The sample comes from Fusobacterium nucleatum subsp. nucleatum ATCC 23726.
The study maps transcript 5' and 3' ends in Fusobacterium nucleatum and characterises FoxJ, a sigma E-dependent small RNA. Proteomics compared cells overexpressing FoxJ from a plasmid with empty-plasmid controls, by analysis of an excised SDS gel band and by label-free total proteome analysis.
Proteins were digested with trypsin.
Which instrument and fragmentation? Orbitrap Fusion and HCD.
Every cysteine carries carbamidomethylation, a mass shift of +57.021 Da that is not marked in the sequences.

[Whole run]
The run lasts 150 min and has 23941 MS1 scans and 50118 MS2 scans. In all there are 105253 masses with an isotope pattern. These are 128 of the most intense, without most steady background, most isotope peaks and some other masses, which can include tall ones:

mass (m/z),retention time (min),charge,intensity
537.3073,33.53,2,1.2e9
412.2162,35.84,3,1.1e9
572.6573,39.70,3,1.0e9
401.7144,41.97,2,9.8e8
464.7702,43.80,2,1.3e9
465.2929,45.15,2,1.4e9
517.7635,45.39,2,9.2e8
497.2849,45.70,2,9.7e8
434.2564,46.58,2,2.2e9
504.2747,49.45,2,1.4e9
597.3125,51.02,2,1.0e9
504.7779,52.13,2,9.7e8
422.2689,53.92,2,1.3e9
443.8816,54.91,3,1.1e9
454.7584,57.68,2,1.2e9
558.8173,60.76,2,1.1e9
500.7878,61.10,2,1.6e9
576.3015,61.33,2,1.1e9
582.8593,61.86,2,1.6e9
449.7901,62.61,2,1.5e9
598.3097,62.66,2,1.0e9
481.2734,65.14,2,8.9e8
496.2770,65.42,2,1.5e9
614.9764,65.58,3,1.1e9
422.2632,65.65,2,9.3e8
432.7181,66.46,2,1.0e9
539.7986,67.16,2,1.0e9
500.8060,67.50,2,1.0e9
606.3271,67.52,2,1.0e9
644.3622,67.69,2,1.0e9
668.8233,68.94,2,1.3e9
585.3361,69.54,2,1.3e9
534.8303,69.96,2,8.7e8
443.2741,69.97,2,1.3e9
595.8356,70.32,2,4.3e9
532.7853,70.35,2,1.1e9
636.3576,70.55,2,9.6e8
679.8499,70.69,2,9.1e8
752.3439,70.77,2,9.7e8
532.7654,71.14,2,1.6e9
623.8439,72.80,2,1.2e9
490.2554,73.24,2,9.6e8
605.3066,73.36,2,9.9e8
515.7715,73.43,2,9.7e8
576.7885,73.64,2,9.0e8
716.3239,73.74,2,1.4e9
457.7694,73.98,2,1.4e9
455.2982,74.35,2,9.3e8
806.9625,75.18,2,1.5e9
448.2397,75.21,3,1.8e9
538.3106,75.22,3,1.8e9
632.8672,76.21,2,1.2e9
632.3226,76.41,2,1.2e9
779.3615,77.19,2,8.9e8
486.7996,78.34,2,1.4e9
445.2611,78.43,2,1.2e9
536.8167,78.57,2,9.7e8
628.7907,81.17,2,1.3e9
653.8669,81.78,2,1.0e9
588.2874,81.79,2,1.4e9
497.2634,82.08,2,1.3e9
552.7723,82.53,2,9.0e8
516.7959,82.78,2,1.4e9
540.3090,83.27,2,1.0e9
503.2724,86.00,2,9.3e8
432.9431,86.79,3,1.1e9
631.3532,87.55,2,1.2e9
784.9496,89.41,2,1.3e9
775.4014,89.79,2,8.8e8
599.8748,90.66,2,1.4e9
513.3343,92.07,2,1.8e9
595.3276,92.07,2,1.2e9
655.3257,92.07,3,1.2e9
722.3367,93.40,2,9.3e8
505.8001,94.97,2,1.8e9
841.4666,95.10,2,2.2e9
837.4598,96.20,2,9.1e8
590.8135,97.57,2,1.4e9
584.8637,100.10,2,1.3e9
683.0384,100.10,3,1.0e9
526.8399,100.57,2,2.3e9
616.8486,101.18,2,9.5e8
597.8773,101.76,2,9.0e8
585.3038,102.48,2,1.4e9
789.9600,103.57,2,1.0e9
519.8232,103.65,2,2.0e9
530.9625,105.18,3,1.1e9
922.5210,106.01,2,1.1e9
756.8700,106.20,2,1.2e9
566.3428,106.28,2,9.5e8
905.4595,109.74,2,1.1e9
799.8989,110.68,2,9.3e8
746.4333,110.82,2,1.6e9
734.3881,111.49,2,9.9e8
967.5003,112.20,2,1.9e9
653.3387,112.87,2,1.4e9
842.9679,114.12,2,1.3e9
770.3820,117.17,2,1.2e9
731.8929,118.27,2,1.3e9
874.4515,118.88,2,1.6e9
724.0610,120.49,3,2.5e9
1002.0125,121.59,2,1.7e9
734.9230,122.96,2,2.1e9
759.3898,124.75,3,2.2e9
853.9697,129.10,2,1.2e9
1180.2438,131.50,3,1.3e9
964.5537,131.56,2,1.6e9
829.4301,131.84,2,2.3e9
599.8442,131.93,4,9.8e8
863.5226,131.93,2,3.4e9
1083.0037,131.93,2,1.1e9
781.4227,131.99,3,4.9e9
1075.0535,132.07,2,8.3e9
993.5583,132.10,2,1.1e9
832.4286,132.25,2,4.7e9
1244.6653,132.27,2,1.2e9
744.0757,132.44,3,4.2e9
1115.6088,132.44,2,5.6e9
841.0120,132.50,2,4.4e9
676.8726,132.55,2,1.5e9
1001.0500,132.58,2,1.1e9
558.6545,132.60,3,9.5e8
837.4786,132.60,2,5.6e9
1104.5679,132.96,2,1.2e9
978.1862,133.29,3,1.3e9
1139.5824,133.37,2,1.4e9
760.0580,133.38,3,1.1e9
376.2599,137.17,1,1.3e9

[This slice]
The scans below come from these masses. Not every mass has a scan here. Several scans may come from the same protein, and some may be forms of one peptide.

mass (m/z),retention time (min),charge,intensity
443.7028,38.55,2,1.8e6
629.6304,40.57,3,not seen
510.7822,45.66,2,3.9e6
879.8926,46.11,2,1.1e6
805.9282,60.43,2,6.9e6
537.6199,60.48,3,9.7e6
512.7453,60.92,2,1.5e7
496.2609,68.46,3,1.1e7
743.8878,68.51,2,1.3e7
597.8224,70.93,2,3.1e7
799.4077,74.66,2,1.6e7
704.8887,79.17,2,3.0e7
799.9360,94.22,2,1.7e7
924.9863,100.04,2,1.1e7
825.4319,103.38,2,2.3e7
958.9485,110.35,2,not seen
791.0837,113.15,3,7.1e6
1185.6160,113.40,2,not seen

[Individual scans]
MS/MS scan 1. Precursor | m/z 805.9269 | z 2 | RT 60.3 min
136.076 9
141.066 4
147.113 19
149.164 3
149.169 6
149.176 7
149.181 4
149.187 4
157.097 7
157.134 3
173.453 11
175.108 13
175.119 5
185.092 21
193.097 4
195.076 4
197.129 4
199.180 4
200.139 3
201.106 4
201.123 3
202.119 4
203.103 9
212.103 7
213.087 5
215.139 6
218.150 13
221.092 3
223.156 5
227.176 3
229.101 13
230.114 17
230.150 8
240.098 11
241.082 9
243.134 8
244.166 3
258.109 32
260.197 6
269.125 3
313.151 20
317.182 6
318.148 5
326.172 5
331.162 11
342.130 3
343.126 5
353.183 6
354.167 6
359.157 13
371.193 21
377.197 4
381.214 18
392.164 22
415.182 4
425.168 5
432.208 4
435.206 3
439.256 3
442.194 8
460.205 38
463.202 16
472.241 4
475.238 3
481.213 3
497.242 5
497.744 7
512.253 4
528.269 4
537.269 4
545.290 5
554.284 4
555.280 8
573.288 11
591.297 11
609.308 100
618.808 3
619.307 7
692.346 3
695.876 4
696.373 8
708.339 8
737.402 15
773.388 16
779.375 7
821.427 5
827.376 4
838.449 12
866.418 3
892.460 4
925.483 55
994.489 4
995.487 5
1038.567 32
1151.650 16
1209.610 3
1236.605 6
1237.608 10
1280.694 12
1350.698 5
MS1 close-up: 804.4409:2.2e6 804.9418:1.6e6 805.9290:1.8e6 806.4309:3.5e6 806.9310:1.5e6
Peak identities: Y immonium at 136.076, y1 at 147.113, a2 at 175.108, b2-H2O at 185.092, LI-CO internal at 199.180, y2-H2O at 200.139, PM-CO internal at 201.106, y2-NH3 at 201.123, TQ-CO internal at 202.119, b2 at 203.103, TQ-H2O internal at 212.103, EL-CO internal at 215.139, y2 at 218.150, LI internal at 227.176, PM internal at 229.101, TQ internal at 230.114, TK internal at 230.150, QE-H2O internal at 240.098, EL internal at 243.134, QE internal at 258.109, b3-H2O at 313.151, STK internal at 317.182, b3 at 331.162, QEL-H2O internal at 353.183, TQE internal at 359.157, QEL internal at 371.193, y3 at 381.214, PMY internal at 392.164, a4 at 432.208, b4-H2O at 442.194, b4 at 460.205, PMYA internal at 463.202, TQEL internal at 472.241, y4 at 512.253, a5 at 545.290, b5-H2O at 555.280, b5 at 573.288, y5 at 609.308, y12-H2O²⁺ at 695.876, y12-NH3²⁺ at 696.373, y6 at 737.402, y7-NH3 at 821.427, y7 at 838.449, y8 at 925.483, y9 at 1038.567, y10 at 1151.650, y11 at 1280.694
Candidate peptides:
1) TTQELISTKPMYAK [very high]

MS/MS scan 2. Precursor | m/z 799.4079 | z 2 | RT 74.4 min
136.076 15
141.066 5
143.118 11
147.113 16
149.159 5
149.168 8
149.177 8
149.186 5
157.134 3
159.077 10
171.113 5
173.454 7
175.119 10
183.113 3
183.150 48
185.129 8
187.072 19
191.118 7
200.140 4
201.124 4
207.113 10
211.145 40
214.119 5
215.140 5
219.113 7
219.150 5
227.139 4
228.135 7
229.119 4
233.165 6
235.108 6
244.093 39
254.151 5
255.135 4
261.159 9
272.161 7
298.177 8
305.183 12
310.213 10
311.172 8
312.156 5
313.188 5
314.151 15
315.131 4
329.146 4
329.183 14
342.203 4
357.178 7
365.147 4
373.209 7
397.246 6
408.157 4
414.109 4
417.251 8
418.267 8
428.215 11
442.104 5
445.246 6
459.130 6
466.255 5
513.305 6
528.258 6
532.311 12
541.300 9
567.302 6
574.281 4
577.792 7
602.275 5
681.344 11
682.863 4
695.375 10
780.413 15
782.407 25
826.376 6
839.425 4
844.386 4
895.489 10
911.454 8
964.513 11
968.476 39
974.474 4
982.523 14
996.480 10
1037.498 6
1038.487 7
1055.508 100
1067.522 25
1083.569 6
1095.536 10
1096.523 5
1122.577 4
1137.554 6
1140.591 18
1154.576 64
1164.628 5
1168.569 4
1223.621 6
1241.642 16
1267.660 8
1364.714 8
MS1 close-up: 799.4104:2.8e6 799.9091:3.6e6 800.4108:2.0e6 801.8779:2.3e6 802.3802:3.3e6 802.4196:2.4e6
Peak identities: Y immonium at 136.076, y1 at 147.113, a2 at 159.077, b2 at 187.072, b3 at 244.093, GLT-H2O internal at 254.151, GLT internal at 272.161, y3 at 305.183, a4 at 329.183, b4 at 357.178, SYN internal at 365.147, LTGT internal at 373.209, y4 at 418.267, y5 at 532.311, y6 at 695.375, y7 at 782.407, y8 at 895.489, y9-H2O at 964.513, y9 at 982.523, y10 at 1083.569, y11-H2O at 1122.577, y11 at 1140.591, y12-H2O at 1223.621, y12 at 1241.642
Candidate peptides:
1) GEGLTGTSISYNLGTK [very high]
Probable second peptide in the scan: FSPIVSGMVNTHGPR (2+, m/z 799.91): y1 at 175.119, b2 at 235.108, b4 at 445.246, y4 at 466.255, y5 at 567.302, y6 at 681.344, y7 at 780.413, y8 at 911.454, y9 at 968.476, y10 at 1055.508, y11 at 1154.576, y12 at 1267.660, y13 at 1364.714

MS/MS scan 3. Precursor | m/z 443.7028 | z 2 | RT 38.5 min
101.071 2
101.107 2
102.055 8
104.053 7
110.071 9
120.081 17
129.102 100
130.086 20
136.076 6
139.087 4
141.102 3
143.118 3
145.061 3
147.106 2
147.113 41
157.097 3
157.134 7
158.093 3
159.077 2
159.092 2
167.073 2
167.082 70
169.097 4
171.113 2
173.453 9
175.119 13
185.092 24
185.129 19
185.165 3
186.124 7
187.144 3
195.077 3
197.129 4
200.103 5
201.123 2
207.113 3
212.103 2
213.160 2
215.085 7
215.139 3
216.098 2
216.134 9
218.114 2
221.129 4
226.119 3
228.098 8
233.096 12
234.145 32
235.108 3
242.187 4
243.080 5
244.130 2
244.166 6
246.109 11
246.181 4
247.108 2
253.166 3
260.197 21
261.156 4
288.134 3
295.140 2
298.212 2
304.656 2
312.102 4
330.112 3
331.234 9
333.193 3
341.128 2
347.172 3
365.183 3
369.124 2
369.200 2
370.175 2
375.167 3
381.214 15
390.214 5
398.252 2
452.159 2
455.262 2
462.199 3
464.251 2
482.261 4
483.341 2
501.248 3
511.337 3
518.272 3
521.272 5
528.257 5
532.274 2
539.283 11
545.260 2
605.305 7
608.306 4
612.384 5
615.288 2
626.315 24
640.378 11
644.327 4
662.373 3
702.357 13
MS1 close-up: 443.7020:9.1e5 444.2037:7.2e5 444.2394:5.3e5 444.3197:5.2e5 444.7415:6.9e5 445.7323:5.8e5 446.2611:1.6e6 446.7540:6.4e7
Peak identities: K immonium at 101.107, a1 at 102.055, M immonium at 104.053, F immonium at 120.081, y1-H2O at 129.102, y1-NH3 at 130.086, y1 at 147.113, y2-H2O at 216.134, SGT-H2O internal at 228.098, a2 at 233.096, y2 at 234.145, b2-H2O at 243.080, SGT internal at 246.109, y6-H2O²⁺ at 304.656, b3-H2O at 330.112, y7-H2O²⁺ at 370.175, y3 at 381.214, y4-H2O at 464.251, y4 at 482.261, y5-H2O at 521.272, y5 at 539.283, y6-H2O at 608.306, y6 at 626.315
Candidate peptides:
1) EMSGTFSK [very high]

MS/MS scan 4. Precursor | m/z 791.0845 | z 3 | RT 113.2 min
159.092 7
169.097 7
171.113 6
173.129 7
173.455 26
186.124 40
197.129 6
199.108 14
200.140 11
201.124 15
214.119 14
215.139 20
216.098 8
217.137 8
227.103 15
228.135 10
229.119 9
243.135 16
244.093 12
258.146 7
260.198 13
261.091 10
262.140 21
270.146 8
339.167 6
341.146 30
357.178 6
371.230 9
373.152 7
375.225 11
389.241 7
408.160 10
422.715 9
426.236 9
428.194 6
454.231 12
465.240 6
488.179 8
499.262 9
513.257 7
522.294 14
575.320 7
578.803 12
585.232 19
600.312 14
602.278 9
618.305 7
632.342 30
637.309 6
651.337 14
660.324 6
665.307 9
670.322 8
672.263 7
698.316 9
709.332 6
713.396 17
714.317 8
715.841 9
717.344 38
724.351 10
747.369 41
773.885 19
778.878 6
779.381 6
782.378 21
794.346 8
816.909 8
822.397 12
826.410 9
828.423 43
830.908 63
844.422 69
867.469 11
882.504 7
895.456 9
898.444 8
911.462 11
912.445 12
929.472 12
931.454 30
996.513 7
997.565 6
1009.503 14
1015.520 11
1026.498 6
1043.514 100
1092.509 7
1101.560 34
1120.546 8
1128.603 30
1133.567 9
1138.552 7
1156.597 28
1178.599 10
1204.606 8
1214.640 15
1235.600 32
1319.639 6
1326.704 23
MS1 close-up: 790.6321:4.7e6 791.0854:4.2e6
Peak identities: W immonium at 159.092, GIS internal at 258.146, y2 at 260.198, y3-H2O at 371.230, GWE internal at 373.152, y3 at 389.241, y7²⁺ at 422.715, b8²⁺ at 465.240, N[Deamidated]GWE internal at 488.179, b4 at 499.262, b9-H2O²⁺ at 513.257, y4 at 575.320, b10²⁺ at 578.803, PN[Deamidated]GWE internal at 585.232, b5 at 600.312, y5 at 632.342, PN[Deamidated]GWEI internal at 698.316, b6 at 713.396, y6 at 747.369, y7-H2O at 826.410, b7 at 828.423, y7 at 844.422, b8-H2O at 911.462, b8-NH3 at 912.445, b8 at 929.472, y8 at 931.454, a9 at 1015.520, b9 at 1043.514, y10 at 1101.560, a10 at 1128.603, b10 at 1156.597, y11 at 1214.640, b12 at 1326.704
Candidate peptides:
1) DRNLTLDTNILGISPN[Deamidated]GWEIK via the M+1 peak [high]

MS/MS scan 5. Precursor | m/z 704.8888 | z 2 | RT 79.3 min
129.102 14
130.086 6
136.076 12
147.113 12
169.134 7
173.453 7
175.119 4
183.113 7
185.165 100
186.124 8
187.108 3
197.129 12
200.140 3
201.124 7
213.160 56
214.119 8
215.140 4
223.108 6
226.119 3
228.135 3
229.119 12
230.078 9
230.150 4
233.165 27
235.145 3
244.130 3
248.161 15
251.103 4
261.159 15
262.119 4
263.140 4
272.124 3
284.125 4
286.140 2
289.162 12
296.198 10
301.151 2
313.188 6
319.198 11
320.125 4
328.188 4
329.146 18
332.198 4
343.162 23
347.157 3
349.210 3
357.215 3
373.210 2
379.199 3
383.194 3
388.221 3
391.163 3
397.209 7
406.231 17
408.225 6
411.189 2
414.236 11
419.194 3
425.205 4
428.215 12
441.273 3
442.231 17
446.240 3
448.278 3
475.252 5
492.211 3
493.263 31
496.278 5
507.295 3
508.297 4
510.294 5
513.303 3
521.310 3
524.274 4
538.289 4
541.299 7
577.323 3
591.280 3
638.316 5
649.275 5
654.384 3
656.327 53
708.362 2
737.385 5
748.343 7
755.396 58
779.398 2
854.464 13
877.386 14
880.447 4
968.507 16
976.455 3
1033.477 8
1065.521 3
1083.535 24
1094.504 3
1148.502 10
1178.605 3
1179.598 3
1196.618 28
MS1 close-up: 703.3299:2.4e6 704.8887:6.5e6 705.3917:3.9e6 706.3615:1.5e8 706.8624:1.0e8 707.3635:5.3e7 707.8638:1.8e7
Peak identities: y1-H2O at 129.102, y1-NH3 at 130.086, Y immonium at 136.076, y1 at 147.113, a2 at 185.165, NV-CO internal at 186.124, LD-CO internal at 201.124, b2 at 213.160, NV internal at 214.119, YS-CO internal at 223.108, LD internal at 229.119, DN internal at 230.078, y2-H2O at 230.150, VY-CO internal at 235.145, y2 at 248.161, YS internal at 251.103, VY internal at 263.140, NVV internal at 313.188, y3 at 319.198, VLD internal at 328.188, DNV internal at 329.146, LDN internal at 343.162, SSAT internal at 347.157, y4-H2O at 388.221, y4 at 406.231, DNVV internal at 428.215, b4 at 441.273, VLDN internal at 442.231, y5-H2O at 475.252, y5 at 493.263, b5-NH3 at 538.289, y6-H2O at 638.316, b6 at 654.384, y6 at 656.327, y7-H2O at 737.385, y7 at 755.396, y8 at 854.464, y9 at 968.507, y10-H2O at 1065.521, y10 at 1083.535, y11-H2O at 1178.605, y11-NH3 at 1179.598, y11 at 1196.618
Candidate peptides:
1) LVLDNVVYSSATK [very high]

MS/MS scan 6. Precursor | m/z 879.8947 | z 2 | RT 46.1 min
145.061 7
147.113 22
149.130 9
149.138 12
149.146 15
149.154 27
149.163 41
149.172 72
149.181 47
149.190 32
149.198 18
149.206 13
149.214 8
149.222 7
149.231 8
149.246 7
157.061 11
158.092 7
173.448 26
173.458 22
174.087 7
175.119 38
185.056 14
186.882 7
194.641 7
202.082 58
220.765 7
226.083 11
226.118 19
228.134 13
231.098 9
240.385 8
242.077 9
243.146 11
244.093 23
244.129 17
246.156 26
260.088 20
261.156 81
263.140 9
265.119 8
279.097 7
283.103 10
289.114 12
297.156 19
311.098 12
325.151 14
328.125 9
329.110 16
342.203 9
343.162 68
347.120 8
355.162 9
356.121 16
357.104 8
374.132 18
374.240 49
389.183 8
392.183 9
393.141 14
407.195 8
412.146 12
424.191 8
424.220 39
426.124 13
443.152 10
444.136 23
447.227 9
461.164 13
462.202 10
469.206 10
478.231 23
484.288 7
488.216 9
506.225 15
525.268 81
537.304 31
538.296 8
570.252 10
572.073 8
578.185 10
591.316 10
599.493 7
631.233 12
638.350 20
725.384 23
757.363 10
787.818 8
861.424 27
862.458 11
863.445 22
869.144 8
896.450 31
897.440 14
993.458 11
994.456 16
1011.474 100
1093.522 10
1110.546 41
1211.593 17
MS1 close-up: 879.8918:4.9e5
Peak identities: y1 at 147.113, a2 at 174.087, b2-NH3 at 185.056, b2 at 202.082, SGD-H2O internal at 242.077, y2-H2O at 243.146, y2-NH3 at 244.129, SGD internal at 260.088, y2 at 261.156, b3 at 289.114, b4-H2O at 328.125, b4-NH3 at 329.110, SGDS internal at 347.120, NSGD internal at 374.132, y3-NH3 at 407.195, y3 at 424.220, b5-H2O at 443.152, b5-NH3 at 444.136, b5 at 461.164, y4 at 525.268, b7-H2O at 631.233, y5 at 638.350, y6 at 725.384, y8 at 896.450, y9-H2O at 993.458, y9-NH3 at 994.456, y9 at 1011.474, y10-NH3 at 1093.522, y10 at 1110.546, y11 at 1211.593
Candidate peptides:
1) SNSGDSTVN[Deamidated]GNSITYNK [moderate]
2) SNSGDSTVNGN[Deamidated]SITYNK [very low]
These differ only in where the modification sits.

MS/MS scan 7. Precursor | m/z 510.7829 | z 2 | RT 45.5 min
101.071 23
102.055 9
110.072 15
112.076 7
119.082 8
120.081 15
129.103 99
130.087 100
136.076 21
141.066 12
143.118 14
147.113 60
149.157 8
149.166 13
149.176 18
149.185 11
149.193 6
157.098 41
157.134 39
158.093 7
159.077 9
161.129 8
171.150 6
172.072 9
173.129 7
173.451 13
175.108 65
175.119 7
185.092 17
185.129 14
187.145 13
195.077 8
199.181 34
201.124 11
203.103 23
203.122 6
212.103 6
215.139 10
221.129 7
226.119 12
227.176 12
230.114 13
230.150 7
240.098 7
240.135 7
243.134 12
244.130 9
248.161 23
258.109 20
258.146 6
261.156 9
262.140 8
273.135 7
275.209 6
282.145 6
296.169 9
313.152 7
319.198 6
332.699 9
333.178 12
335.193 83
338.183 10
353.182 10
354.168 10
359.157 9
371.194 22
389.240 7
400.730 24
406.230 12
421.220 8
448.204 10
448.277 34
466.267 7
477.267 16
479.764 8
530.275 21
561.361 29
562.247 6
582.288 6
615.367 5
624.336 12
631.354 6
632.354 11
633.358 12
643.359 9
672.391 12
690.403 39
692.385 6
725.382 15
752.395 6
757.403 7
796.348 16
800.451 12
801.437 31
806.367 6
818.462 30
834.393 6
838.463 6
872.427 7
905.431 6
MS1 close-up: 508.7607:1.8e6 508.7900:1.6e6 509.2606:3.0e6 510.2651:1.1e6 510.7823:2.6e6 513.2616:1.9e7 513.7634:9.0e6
Relative to scan 1, this peptide measures about 590.29 Da lighter. Recurring here: scan 1's b2 and y1. Shifted by that mass: scan 1's y7 to 248.161 (y2 here), y8 to 335.193 (y3 here), y9 to 448.277 (y4 here), y10 to 561.361 (y5 here), y11 to 690.403 (y6 here).
Peak identities: Q immonium at 101.071, E immonium at 102.055, y1-H2O at 129.103, y1-NH3 at 130.087, y1 at 147.113, a2 at 175.108, b2-H2O at 185.092, b2 at 203.103, y2-H2O at 230.150, y2 at 248.161, b3-H2O at 313.152, y3 at 335.193, QEL-H2O internal at 353.182, TQE internal at 359.157, QEL internal at 371.194, y7-H2O²⁺ at 400.730, y4 at 448.277, y5 at 561.361, y6-H2O at 672.391, y6 at 690.403, y7-H2O at 800.451, y7-NH3 at 801.437, y7 at 818.462
Candidate peptides:
1) TTQELISTK [very high]

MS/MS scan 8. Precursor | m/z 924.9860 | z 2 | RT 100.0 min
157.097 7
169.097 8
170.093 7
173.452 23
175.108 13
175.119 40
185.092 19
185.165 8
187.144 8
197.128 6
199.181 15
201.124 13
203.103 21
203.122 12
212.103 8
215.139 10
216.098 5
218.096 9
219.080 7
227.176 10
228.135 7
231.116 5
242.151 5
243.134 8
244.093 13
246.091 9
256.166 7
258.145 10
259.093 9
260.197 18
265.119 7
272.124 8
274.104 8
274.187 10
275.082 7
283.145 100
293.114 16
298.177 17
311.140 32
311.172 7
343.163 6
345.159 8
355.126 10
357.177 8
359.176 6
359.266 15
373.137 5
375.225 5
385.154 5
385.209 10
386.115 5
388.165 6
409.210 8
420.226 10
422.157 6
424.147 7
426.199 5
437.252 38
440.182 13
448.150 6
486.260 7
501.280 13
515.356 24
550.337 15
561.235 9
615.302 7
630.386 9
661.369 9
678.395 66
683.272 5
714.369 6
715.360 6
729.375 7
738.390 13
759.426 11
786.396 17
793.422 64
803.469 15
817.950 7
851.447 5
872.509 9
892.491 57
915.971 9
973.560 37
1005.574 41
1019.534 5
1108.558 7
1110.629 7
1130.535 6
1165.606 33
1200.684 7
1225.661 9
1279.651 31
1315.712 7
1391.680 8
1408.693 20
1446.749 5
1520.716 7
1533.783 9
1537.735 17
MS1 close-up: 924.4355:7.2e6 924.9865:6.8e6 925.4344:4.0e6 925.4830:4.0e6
Peak identities: a2 at 175.108, b2-H2O at 185.092, b2 at 203.103, y2 at 260.197, b3-H2O at 298.177, y3 at 359.266, b4-H2O at 385.209, y5 at 515.356, y6 at 630.386, y13-NH3²⁺ at 715.360, y7 at 759.426, y8 at 872.509, y9 at 973.560, y11 at 1200.684, y12 at 1315.712, y13 at 1446.749, y14 at 1533.783
Candidate peptides:
1) TTISMDNITLEDGVVIK [very high]
Probable second peptide in the scan: FYEENCLVDQIYVR (2+, m/z 924.43): y1 at 175.119, y2 at 274.187, b2 at 311.140, y3 at 437.252, b3 at 440.182, y4 at 550.337, y5 at 678.395, b5 at 683.272, y6 at 793.422, y7 at 892.491, y8 at 1005.574, y9 at 1165.606, y10 at 1279.651, y11 at 1408.693, y12 at 1537.735

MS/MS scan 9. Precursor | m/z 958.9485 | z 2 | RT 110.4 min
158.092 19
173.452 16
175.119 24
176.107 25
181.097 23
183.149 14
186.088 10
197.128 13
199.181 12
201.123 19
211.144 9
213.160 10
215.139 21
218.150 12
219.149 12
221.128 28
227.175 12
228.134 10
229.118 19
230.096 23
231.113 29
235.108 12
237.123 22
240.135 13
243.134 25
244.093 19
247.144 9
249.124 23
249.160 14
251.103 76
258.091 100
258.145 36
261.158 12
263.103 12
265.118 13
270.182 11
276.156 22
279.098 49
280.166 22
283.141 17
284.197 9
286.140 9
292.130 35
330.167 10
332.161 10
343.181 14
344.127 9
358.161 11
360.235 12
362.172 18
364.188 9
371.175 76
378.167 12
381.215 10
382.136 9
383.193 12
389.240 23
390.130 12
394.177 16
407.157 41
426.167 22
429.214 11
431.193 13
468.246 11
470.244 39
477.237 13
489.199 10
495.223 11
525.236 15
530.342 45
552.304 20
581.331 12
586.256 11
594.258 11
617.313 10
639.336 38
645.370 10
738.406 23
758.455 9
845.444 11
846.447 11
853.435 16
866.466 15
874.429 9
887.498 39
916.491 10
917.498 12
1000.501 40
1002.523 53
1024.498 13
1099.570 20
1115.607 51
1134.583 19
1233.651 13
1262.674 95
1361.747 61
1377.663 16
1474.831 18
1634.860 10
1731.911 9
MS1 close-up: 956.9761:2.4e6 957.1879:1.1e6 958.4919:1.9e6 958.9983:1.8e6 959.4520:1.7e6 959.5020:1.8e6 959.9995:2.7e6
Peak identities: a2 at 221.128, b2-H2O at 231.113, b2 at 249.124, y2-H2O at 258.145, y2 at 276.156, y3 at 389.240, b3-H2O at 394.177, y4 at 552.304, y5 at 639.336, y6 at 738.406, y7 at 853.435, y8 at 1000.501, y9 at 1099.570, y11 at 1377.663
Candidate peptides:
1) FTYQDYVFDVSYIEK [very high]
Probable second peptide in the scan: NAPCIVFIDEIDAVGRK (2+, m/z 959.00): b2 at 186.088, b3 at 283.141, y3 at 360.235, y5 at 530.342, y6 at 645.370, y7 at 758.455, y8 at 887.498, y9 at 1002.523, y10 at 1115.607, y11 at 1262.674, y12 at 1361.747, y13 at 1474.831, y14 at 1634.860, y15 at 1731.911

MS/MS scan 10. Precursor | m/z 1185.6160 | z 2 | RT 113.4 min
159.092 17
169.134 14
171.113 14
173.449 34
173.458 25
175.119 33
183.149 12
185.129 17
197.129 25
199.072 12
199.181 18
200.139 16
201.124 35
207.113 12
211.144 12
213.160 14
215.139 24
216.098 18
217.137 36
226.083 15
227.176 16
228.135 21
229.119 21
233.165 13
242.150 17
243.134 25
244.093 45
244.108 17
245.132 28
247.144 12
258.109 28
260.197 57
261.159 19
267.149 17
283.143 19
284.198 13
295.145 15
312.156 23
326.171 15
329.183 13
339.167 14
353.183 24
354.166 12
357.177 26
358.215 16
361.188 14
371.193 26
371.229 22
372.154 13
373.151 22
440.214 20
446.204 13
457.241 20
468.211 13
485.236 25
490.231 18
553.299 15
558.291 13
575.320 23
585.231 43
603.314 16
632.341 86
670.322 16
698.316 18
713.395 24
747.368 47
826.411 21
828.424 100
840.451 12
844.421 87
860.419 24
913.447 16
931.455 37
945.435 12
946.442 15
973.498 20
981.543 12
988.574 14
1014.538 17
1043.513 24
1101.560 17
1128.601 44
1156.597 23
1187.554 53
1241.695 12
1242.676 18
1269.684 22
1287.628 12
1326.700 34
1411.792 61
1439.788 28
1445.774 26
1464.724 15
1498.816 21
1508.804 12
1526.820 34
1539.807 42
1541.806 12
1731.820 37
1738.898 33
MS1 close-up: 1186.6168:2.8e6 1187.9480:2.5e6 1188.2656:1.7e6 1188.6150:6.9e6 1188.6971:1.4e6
Peak identities: W immonium at 159.092, y2 at 260.197, ILG internal at 284.198, NLT internal at 329.183, y3-H2O at 371.229, GWE internal at 373.151, y4-NH3 at 558.291, y4 at 575.320, PN[Deamidated]GWE internal at 585.231, y5 at 632.341, PN[Deamidated]GWEI internal at 698.316, b6 at 713.395, y6 at 747.368, y7-H2O at 826.411, b7 at 828.424, y7 at 844.421, y8-H2O at 913.447, y8 at 931.455, b9 at 1043.513, y10 at 1101.560, a10 at 1128.601, b10 at 1156.597, a11 at 1241.695, b11 at 1269.684, b12 at 1326.700, a13 at 1411.792, b13 at 1439.788, a14 at 1498.816, b14-H2O at 1508.804, b14 at 1526.820, b16 at 1738.898
Candidate peptides:
1) DRNLTLDTNILGISPN[Deamidated]GWEIK [very high]

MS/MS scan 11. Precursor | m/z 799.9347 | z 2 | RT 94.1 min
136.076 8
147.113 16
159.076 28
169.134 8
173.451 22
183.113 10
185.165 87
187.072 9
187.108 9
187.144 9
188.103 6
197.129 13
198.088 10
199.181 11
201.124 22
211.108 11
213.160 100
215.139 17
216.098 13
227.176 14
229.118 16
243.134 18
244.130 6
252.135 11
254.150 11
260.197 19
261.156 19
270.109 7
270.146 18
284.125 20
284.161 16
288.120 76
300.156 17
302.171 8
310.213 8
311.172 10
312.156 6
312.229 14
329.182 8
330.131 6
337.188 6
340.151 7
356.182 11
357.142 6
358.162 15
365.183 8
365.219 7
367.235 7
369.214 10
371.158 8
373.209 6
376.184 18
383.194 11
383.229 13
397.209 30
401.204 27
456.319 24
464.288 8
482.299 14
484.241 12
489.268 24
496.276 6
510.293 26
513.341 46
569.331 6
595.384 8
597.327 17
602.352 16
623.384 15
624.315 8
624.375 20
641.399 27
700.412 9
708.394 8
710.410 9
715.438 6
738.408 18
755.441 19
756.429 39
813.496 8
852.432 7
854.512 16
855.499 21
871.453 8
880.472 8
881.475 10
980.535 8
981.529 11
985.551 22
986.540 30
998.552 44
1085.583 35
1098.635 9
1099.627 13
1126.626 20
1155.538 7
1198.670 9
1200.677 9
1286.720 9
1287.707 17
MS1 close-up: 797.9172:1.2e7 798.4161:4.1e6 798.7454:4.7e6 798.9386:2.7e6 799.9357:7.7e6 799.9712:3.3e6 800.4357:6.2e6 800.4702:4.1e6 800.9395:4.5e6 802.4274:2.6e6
Peak identities: y1 at 147.113, b2 at 159.076, y2-NH3 at 244.130, y2 at 261.156, b3-H2O at 270.109, PGE internal at 284.125, b3 at 288.120, GEL internal at 300.156, SPGE internal at 371.158, a4 at 373.209, y3 at 376.184, b4-H2O at 383.194, PGEI internal at 397.209, b4 at 401.204, y4 at 489.268, b5-H2O at 496.276, PGEII internal at 510.293, y5 at 602.352, y6 at 715.438, y9-H2O at 980.535, y9-NH3 at 981.529, y9 at 998.552, y10 at 1085.583, y11 at 1198.670
Candidate peptides:
1) TGELLSPGEIIIDNK [very high]
Probable second peptide in the scan: LVVSTIMVNQGPVLK (2+, m/z 799.47): b2 at 213.160, y2 at 260.197, b3 at 312.229, y4 at 456.319, y5 at 513.341, y6 at 641.399, y7 at 755.441, y8 at 854.512, y9 at 985.551, y10 at 1098.635, y12 at 1286.720

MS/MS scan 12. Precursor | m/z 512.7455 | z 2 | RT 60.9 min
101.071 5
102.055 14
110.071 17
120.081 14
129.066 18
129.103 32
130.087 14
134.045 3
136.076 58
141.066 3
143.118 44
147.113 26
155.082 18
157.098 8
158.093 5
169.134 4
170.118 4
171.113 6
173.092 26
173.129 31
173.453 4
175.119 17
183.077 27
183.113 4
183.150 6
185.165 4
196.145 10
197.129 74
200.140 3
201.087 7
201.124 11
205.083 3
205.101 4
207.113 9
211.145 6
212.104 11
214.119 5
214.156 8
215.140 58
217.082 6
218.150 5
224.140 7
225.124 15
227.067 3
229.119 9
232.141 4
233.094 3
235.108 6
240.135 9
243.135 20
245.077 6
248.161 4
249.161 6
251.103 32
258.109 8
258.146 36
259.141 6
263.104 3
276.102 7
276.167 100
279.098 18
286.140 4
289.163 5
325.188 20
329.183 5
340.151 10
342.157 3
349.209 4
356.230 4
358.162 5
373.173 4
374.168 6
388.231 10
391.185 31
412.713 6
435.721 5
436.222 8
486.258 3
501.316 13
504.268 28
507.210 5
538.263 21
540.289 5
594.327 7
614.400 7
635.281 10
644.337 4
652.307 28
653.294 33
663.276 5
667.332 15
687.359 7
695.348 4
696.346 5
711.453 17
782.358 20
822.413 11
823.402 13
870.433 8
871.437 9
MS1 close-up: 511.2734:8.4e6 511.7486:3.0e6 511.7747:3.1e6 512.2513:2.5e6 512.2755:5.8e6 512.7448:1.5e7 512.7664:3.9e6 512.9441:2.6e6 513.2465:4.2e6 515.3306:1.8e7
Peak identities: a1 at 102.055, y1-H2O at 129.103, y1-NH3 at 130.087, Y immonium at 136.076, y1 at 147.113, a2 at 215.140, b2-H2O at 225.124, b2 at 243.135, y2-H2O at 258.146, b3-H2O at 340.151, b3 at 358.162, y3-H2O at 373.173, y3 at 391.185, y4-H2O at 486.258, y4 at 504.268, DYLD internal at 507.210, y5 at 667.332, y6 at 782.358
Candidate peptides:
1) EIDYLDEK [low]
2) EIDYIDEK [low]
Leucine and isoleucine cannot be told apart here.

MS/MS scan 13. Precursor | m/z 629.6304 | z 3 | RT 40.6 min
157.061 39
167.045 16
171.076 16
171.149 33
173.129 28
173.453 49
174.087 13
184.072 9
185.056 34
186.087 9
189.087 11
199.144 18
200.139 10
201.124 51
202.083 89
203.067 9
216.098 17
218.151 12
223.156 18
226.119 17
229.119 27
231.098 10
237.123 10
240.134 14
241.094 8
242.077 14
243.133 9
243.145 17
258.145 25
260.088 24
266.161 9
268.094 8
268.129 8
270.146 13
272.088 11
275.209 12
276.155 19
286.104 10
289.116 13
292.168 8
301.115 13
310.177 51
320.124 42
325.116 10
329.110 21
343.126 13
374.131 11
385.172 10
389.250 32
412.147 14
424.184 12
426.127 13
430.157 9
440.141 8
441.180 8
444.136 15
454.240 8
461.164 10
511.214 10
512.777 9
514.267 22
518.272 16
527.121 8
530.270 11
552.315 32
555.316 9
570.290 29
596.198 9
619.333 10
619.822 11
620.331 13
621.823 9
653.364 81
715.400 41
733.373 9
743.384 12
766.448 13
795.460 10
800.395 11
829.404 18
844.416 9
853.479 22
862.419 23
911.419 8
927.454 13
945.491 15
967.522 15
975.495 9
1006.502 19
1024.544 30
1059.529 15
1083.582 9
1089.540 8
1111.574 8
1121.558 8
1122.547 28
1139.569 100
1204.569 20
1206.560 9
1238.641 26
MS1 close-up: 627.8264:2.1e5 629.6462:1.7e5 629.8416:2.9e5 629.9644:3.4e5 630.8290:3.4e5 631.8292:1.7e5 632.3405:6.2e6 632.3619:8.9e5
Peak identities: a2 at 174.087, b2-H2O at 184.072, b2-NH3 at 185.056, b2 at 202.083, SGD-H2O internal at 242.077, SGD internal at 260.088, b3-NH3 at 272.088, y2 at 275.209, b3 at 289.116, b4-NH3 at 329.110, NSGD internal at 374.131, y3 at 389.250, b5-NH3 at 444.136, b5 at 461.164, y9²⁺ at 512.777, y4 at 552.315, y10²⁺ at 570.290, y11²⁺ at 619.822, y5 at 653.364, y6 at 766.448, y7 at 853.479, y8 at 967.522, y9 at 1024.544, y10-H2O at 1121.558, y10-NH3 at 1122.547, y10 at 1139.569, y11 at 1238.641
Candidate peptides:
1) SNSGDSTVN[Deamidated]GNSITYNKK [high]

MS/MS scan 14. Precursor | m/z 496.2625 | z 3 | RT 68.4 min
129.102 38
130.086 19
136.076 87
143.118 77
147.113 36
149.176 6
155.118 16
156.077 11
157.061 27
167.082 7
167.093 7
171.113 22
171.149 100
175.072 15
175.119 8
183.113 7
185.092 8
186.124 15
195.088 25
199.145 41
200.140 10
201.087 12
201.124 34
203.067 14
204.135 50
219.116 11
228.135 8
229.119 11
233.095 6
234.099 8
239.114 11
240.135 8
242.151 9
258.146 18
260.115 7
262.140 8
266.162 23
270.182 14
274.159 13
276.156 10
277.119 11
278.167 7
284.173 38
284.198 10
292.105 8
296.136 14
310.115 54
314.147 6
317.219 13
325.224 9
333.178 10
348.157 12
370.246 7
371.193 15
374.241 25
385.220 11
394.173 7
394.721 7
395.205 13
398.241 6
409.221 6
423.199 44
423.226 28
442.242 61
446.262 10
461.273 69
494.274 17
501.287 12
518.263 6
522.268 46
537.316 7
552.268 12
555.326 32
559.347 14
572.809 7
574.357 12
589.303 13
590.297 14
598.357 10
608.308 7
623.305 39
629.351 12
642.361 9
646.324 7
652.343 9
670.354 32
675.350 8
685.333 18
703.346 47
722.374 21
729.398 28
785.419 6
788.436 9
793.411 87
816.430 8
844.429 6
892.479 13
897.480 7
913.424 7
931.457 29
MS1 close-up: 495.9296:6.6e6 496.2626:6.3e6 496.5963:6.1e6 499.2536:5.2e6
Peak identities: y1-H2O at 129.102, y1-NH3 at 130.086, Y immonium at 136.076, y1 at 147.113, a2 at 167.093, y2-H2O at 186.124, b2 at 195.088, y2 at 204.135, GLG internal at 228.135, ISG-H2O internal at 240.135, ISG internal at 258.146, b3-H2O at 292.105, b3 at 310.115, y3 at 317.219, y4 at 374.241, a4 at 395.205, b4 at 423.199, y5 at 461.273, a5 at 494.274, b5 at 522.268, y6 at 574.357, b6 at 685.333, y8-NH3 at 785.419, b8 at 913.424
Candidate peptides:
1) GHDLVYNNISGLGK [very high]

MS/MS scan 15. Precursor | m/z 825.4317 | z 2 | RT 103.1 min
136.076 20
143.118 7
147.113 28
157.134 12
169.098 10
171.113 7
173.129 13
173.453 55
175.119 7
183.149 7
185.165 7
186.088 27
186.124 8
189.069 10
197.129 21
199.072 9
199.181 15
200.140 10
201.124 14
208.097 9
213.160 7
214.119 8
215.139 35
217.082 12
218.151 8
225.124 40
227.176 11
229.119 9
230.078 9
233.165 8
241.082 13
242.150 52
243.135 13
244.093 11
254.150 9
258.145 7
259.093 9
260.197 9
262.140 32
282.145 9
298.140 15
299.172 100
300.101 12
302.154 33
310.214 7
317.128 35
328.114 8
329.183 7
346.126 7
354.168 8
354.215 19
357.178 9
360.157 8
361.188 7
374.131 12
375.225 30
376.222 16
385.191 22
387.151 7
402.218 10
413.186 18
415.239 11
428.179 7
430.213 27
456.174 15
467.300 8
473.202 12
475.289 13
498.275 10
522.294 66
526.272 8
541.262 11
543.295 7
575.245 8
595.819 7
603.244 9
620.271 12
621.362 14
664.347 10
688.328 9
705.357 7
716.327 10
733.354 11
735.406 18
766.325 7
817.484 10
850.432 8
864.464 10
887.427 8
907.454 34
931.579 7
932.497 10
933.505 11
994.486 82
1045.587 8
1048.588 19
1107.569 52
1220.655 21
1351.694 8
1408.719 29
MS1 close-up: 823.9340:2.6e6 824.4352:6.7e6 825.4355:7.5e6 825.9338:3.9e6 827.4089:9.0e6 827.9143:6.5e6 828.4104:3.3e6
Peak identities: y1 at 147.113, LS-CO internal at 173.129, QG internal at 186.088, NV-CO internal at 186.124, GM internal at 189.069, LL-CO internal at 199.181, LS internal at 201.124, NV internal at 214.119, b2-NH3 at 225.124, LL internal at 227.176, LD internal at 229.119, DN internal at 230.078, b2 at 242.150, LSG internal at 258.145, y2 at 262.140, b3-NH3 at 282.145, b3 at 299.172, GML internal at 302.154, QGM internal at 317.128, NVF internal at 361.188, SGDN internal at 374.131, y3 at 375.225, a4 at 402.218, b4-NH3 at 413.186, GMLL internal at 415.239, b4 at 430.213, y4 at 522.294, b5-NH3 at 526.272, b5 at 543.295, y5 at 621.362, y6 at 735.406, y7 at 850.432, y8 at 907.454, y9 at 994.486, y10 at 1107.569, y11 at 1220.655, y12 at 1351.694, y13 at 1408.719
Candidate peptides:
1) IQGMLLSGDNVFLDK [low]
2) IQGMILSGDNVFLDK [low]
Leucine and isoleucine cannot be told apart here.

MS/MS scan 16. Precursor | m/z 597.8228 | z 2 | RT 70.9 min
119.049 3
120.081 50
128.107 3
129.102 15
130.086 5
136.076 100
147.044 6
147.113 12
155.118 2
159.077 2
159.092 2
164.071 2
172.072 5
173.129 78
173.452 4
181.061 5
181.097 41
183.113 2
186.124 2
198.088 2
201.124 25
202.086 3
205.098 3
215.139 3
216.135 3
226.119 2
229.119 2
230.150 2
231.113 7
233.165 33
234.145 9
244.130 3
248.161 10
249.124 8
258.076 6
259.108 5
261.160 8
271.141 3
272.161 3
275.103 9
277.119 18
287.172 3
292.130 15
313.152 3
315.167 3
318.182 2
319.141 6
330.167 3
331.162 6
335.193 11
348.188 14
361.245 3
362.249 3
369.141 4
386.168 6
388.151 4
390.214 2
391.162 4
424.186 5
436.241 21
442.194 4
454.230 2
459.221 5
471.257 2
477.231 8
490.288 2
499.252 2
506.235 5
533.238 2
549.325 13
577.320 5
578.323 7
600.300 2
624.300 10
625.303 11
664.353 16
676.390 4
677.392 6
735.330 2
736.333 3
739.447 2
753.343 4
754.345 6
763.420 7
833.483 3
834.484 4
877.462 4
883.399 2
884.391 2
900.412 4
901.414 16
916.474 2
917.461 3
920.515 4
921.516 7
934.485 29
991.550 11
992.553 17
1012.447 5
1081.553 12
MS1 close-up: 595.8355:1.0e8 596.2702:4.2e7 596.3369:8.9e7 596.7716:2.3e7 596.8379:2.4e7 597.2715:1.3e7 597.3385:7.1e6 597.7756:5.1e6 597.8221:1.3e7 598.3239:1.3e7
Peak identities: F immonium at 120.081, y1-H2O at 129.102, y1-NH3 at 130.086, y1 at 147.113, y2-H2O at 230.150, a2 at 233.165, y2 at 248.161, b2 at 261.160, GNV internal at 271.141, b3 at 318.182, FGN internal at 319.141, DIT internal at 330.167, y3 at 335.193, GNVD internal at 386.168, y4 at 436.241, y5 at 549.325, y6 at 664.353, y7 at 763.420, y8 at 877.462, y9-H2O at 916.474, y9-NH3 at 917.461, y9 at 934.485, y10 at 1081.553
Candidate peptides:
1) IFGNVDITSTK [very high]
Probable second peptide in the scan: YQFEFENSK (2+, m/z 596.27): y2 at 234.145, b2 at 292.130, y3 at 348.188, y4 at 477.231, y5 at 624.300, y6 at 753.343, y7 at 900.412

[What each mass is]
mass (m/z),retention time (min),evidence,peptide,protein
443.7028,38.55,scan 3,EMSGTFSK,Organic solvent tolerance-like N-terminal domain-containing protein (D5RBP7)
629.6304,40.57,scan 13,SNSGDSTVN[Deamidated]GNSITYNKK,Organic solvent tolerance-like N-terminal domain-containing protein (D5RBP7)
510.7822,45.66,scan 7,TTQELISTK,Organic solvent tolerance-like N-terminal domain-containing protein (D5RBP7)
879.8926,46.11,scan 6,SNSGDSTVN[Deamidated]GNSITYNK (site uncertain),Organic solvent tolerance-like N-terminal domain-containing protein (D5RBP7)
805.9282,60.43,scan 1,TTQELISTKPMYAK,Organic solvent tolerance-like N-terminal domain-containing protein (D5RBP7)
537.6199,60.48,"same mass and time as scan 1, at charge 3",TTQELISTKPMYAK,Organic solvent tolerance-like N-terminal domain-containing protein (D5RBP7)
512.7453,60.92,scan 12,EIDYLDEK (I or L uncertain),Organic solvent tolerance-like N-terminal domain-containing protein (D5RBP7)
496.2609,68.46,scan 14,GHDLVYNNISGLGK,Organic solvent tolerance-like N-terminal domain-containing protein (D5RBP7)
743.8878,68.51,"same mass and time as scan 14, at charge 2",GHDLVYNNISGLGK,Organic solvent tolerance-like N-terminal domain-containing protein (D5RBP7)
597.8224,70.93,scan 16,IFGNVDITSTK,Organic solvent tolerance-like N-terminal domain-containing protein (D5RBP7)
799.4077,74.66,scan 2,GEGLTGTSISYNLGTK,Organic solvent tolerance-like N-terminal domain-containing protein (D5RBP7)
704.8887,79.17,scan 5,LVLDNVVYSSATK,Organic solvent tolerance-like N-terminal domain-containing protein (D5RBP7)
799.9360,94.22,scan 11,TGELLSPGEIIIDNK,Organic solvent tolerance-like N-terminal domain-containing protein (D5RBP7)
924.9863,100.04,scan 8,TTISMDNITLEDGVVIK,Organic solvent tolerance-like N-terminal domain-containing protein (D5RBP7)
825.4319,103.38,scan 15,IQGMLLSGDNVFLDK (I or L uncertain),Organic solvent tolerance-like N-terminal domain-containing protein (D5RBP7)
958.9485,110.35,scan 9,FTYQDYVFDVSYIEK,Organic solvent tolerance-like N-terminal domain-containing protein (D5RBP7)
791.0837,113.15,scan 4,DRNLTLDTNILGISPN[Deamidated]GWEIK via the M+1 peak,Organic solvent tolerance-like N-terminal domain-containing protein (D5RBP7)
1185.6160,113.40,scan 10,DRNLTLDTNILGISPN[Deamidated]GWEIK,Organic solvent tolerance-like N-terminal domain-containing protein (D5RBP7)

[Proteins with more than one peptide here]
- Scans 1, 2, 3, 4, 5, 6, 7, 8, 9, 10, 11, 12, 13, 14, 15 and 16: 15 peptides of Organic solvent tolerance-like N-terminal domain-containing protein (HMPREF0397_0632, D5RBP7). These scans cover residues 56-63, 74-109, 118-131, 146-162, 220-227, 274-288, 326-336, 340-352, 397-412, 453-485 and 491-504 of its 901 residues.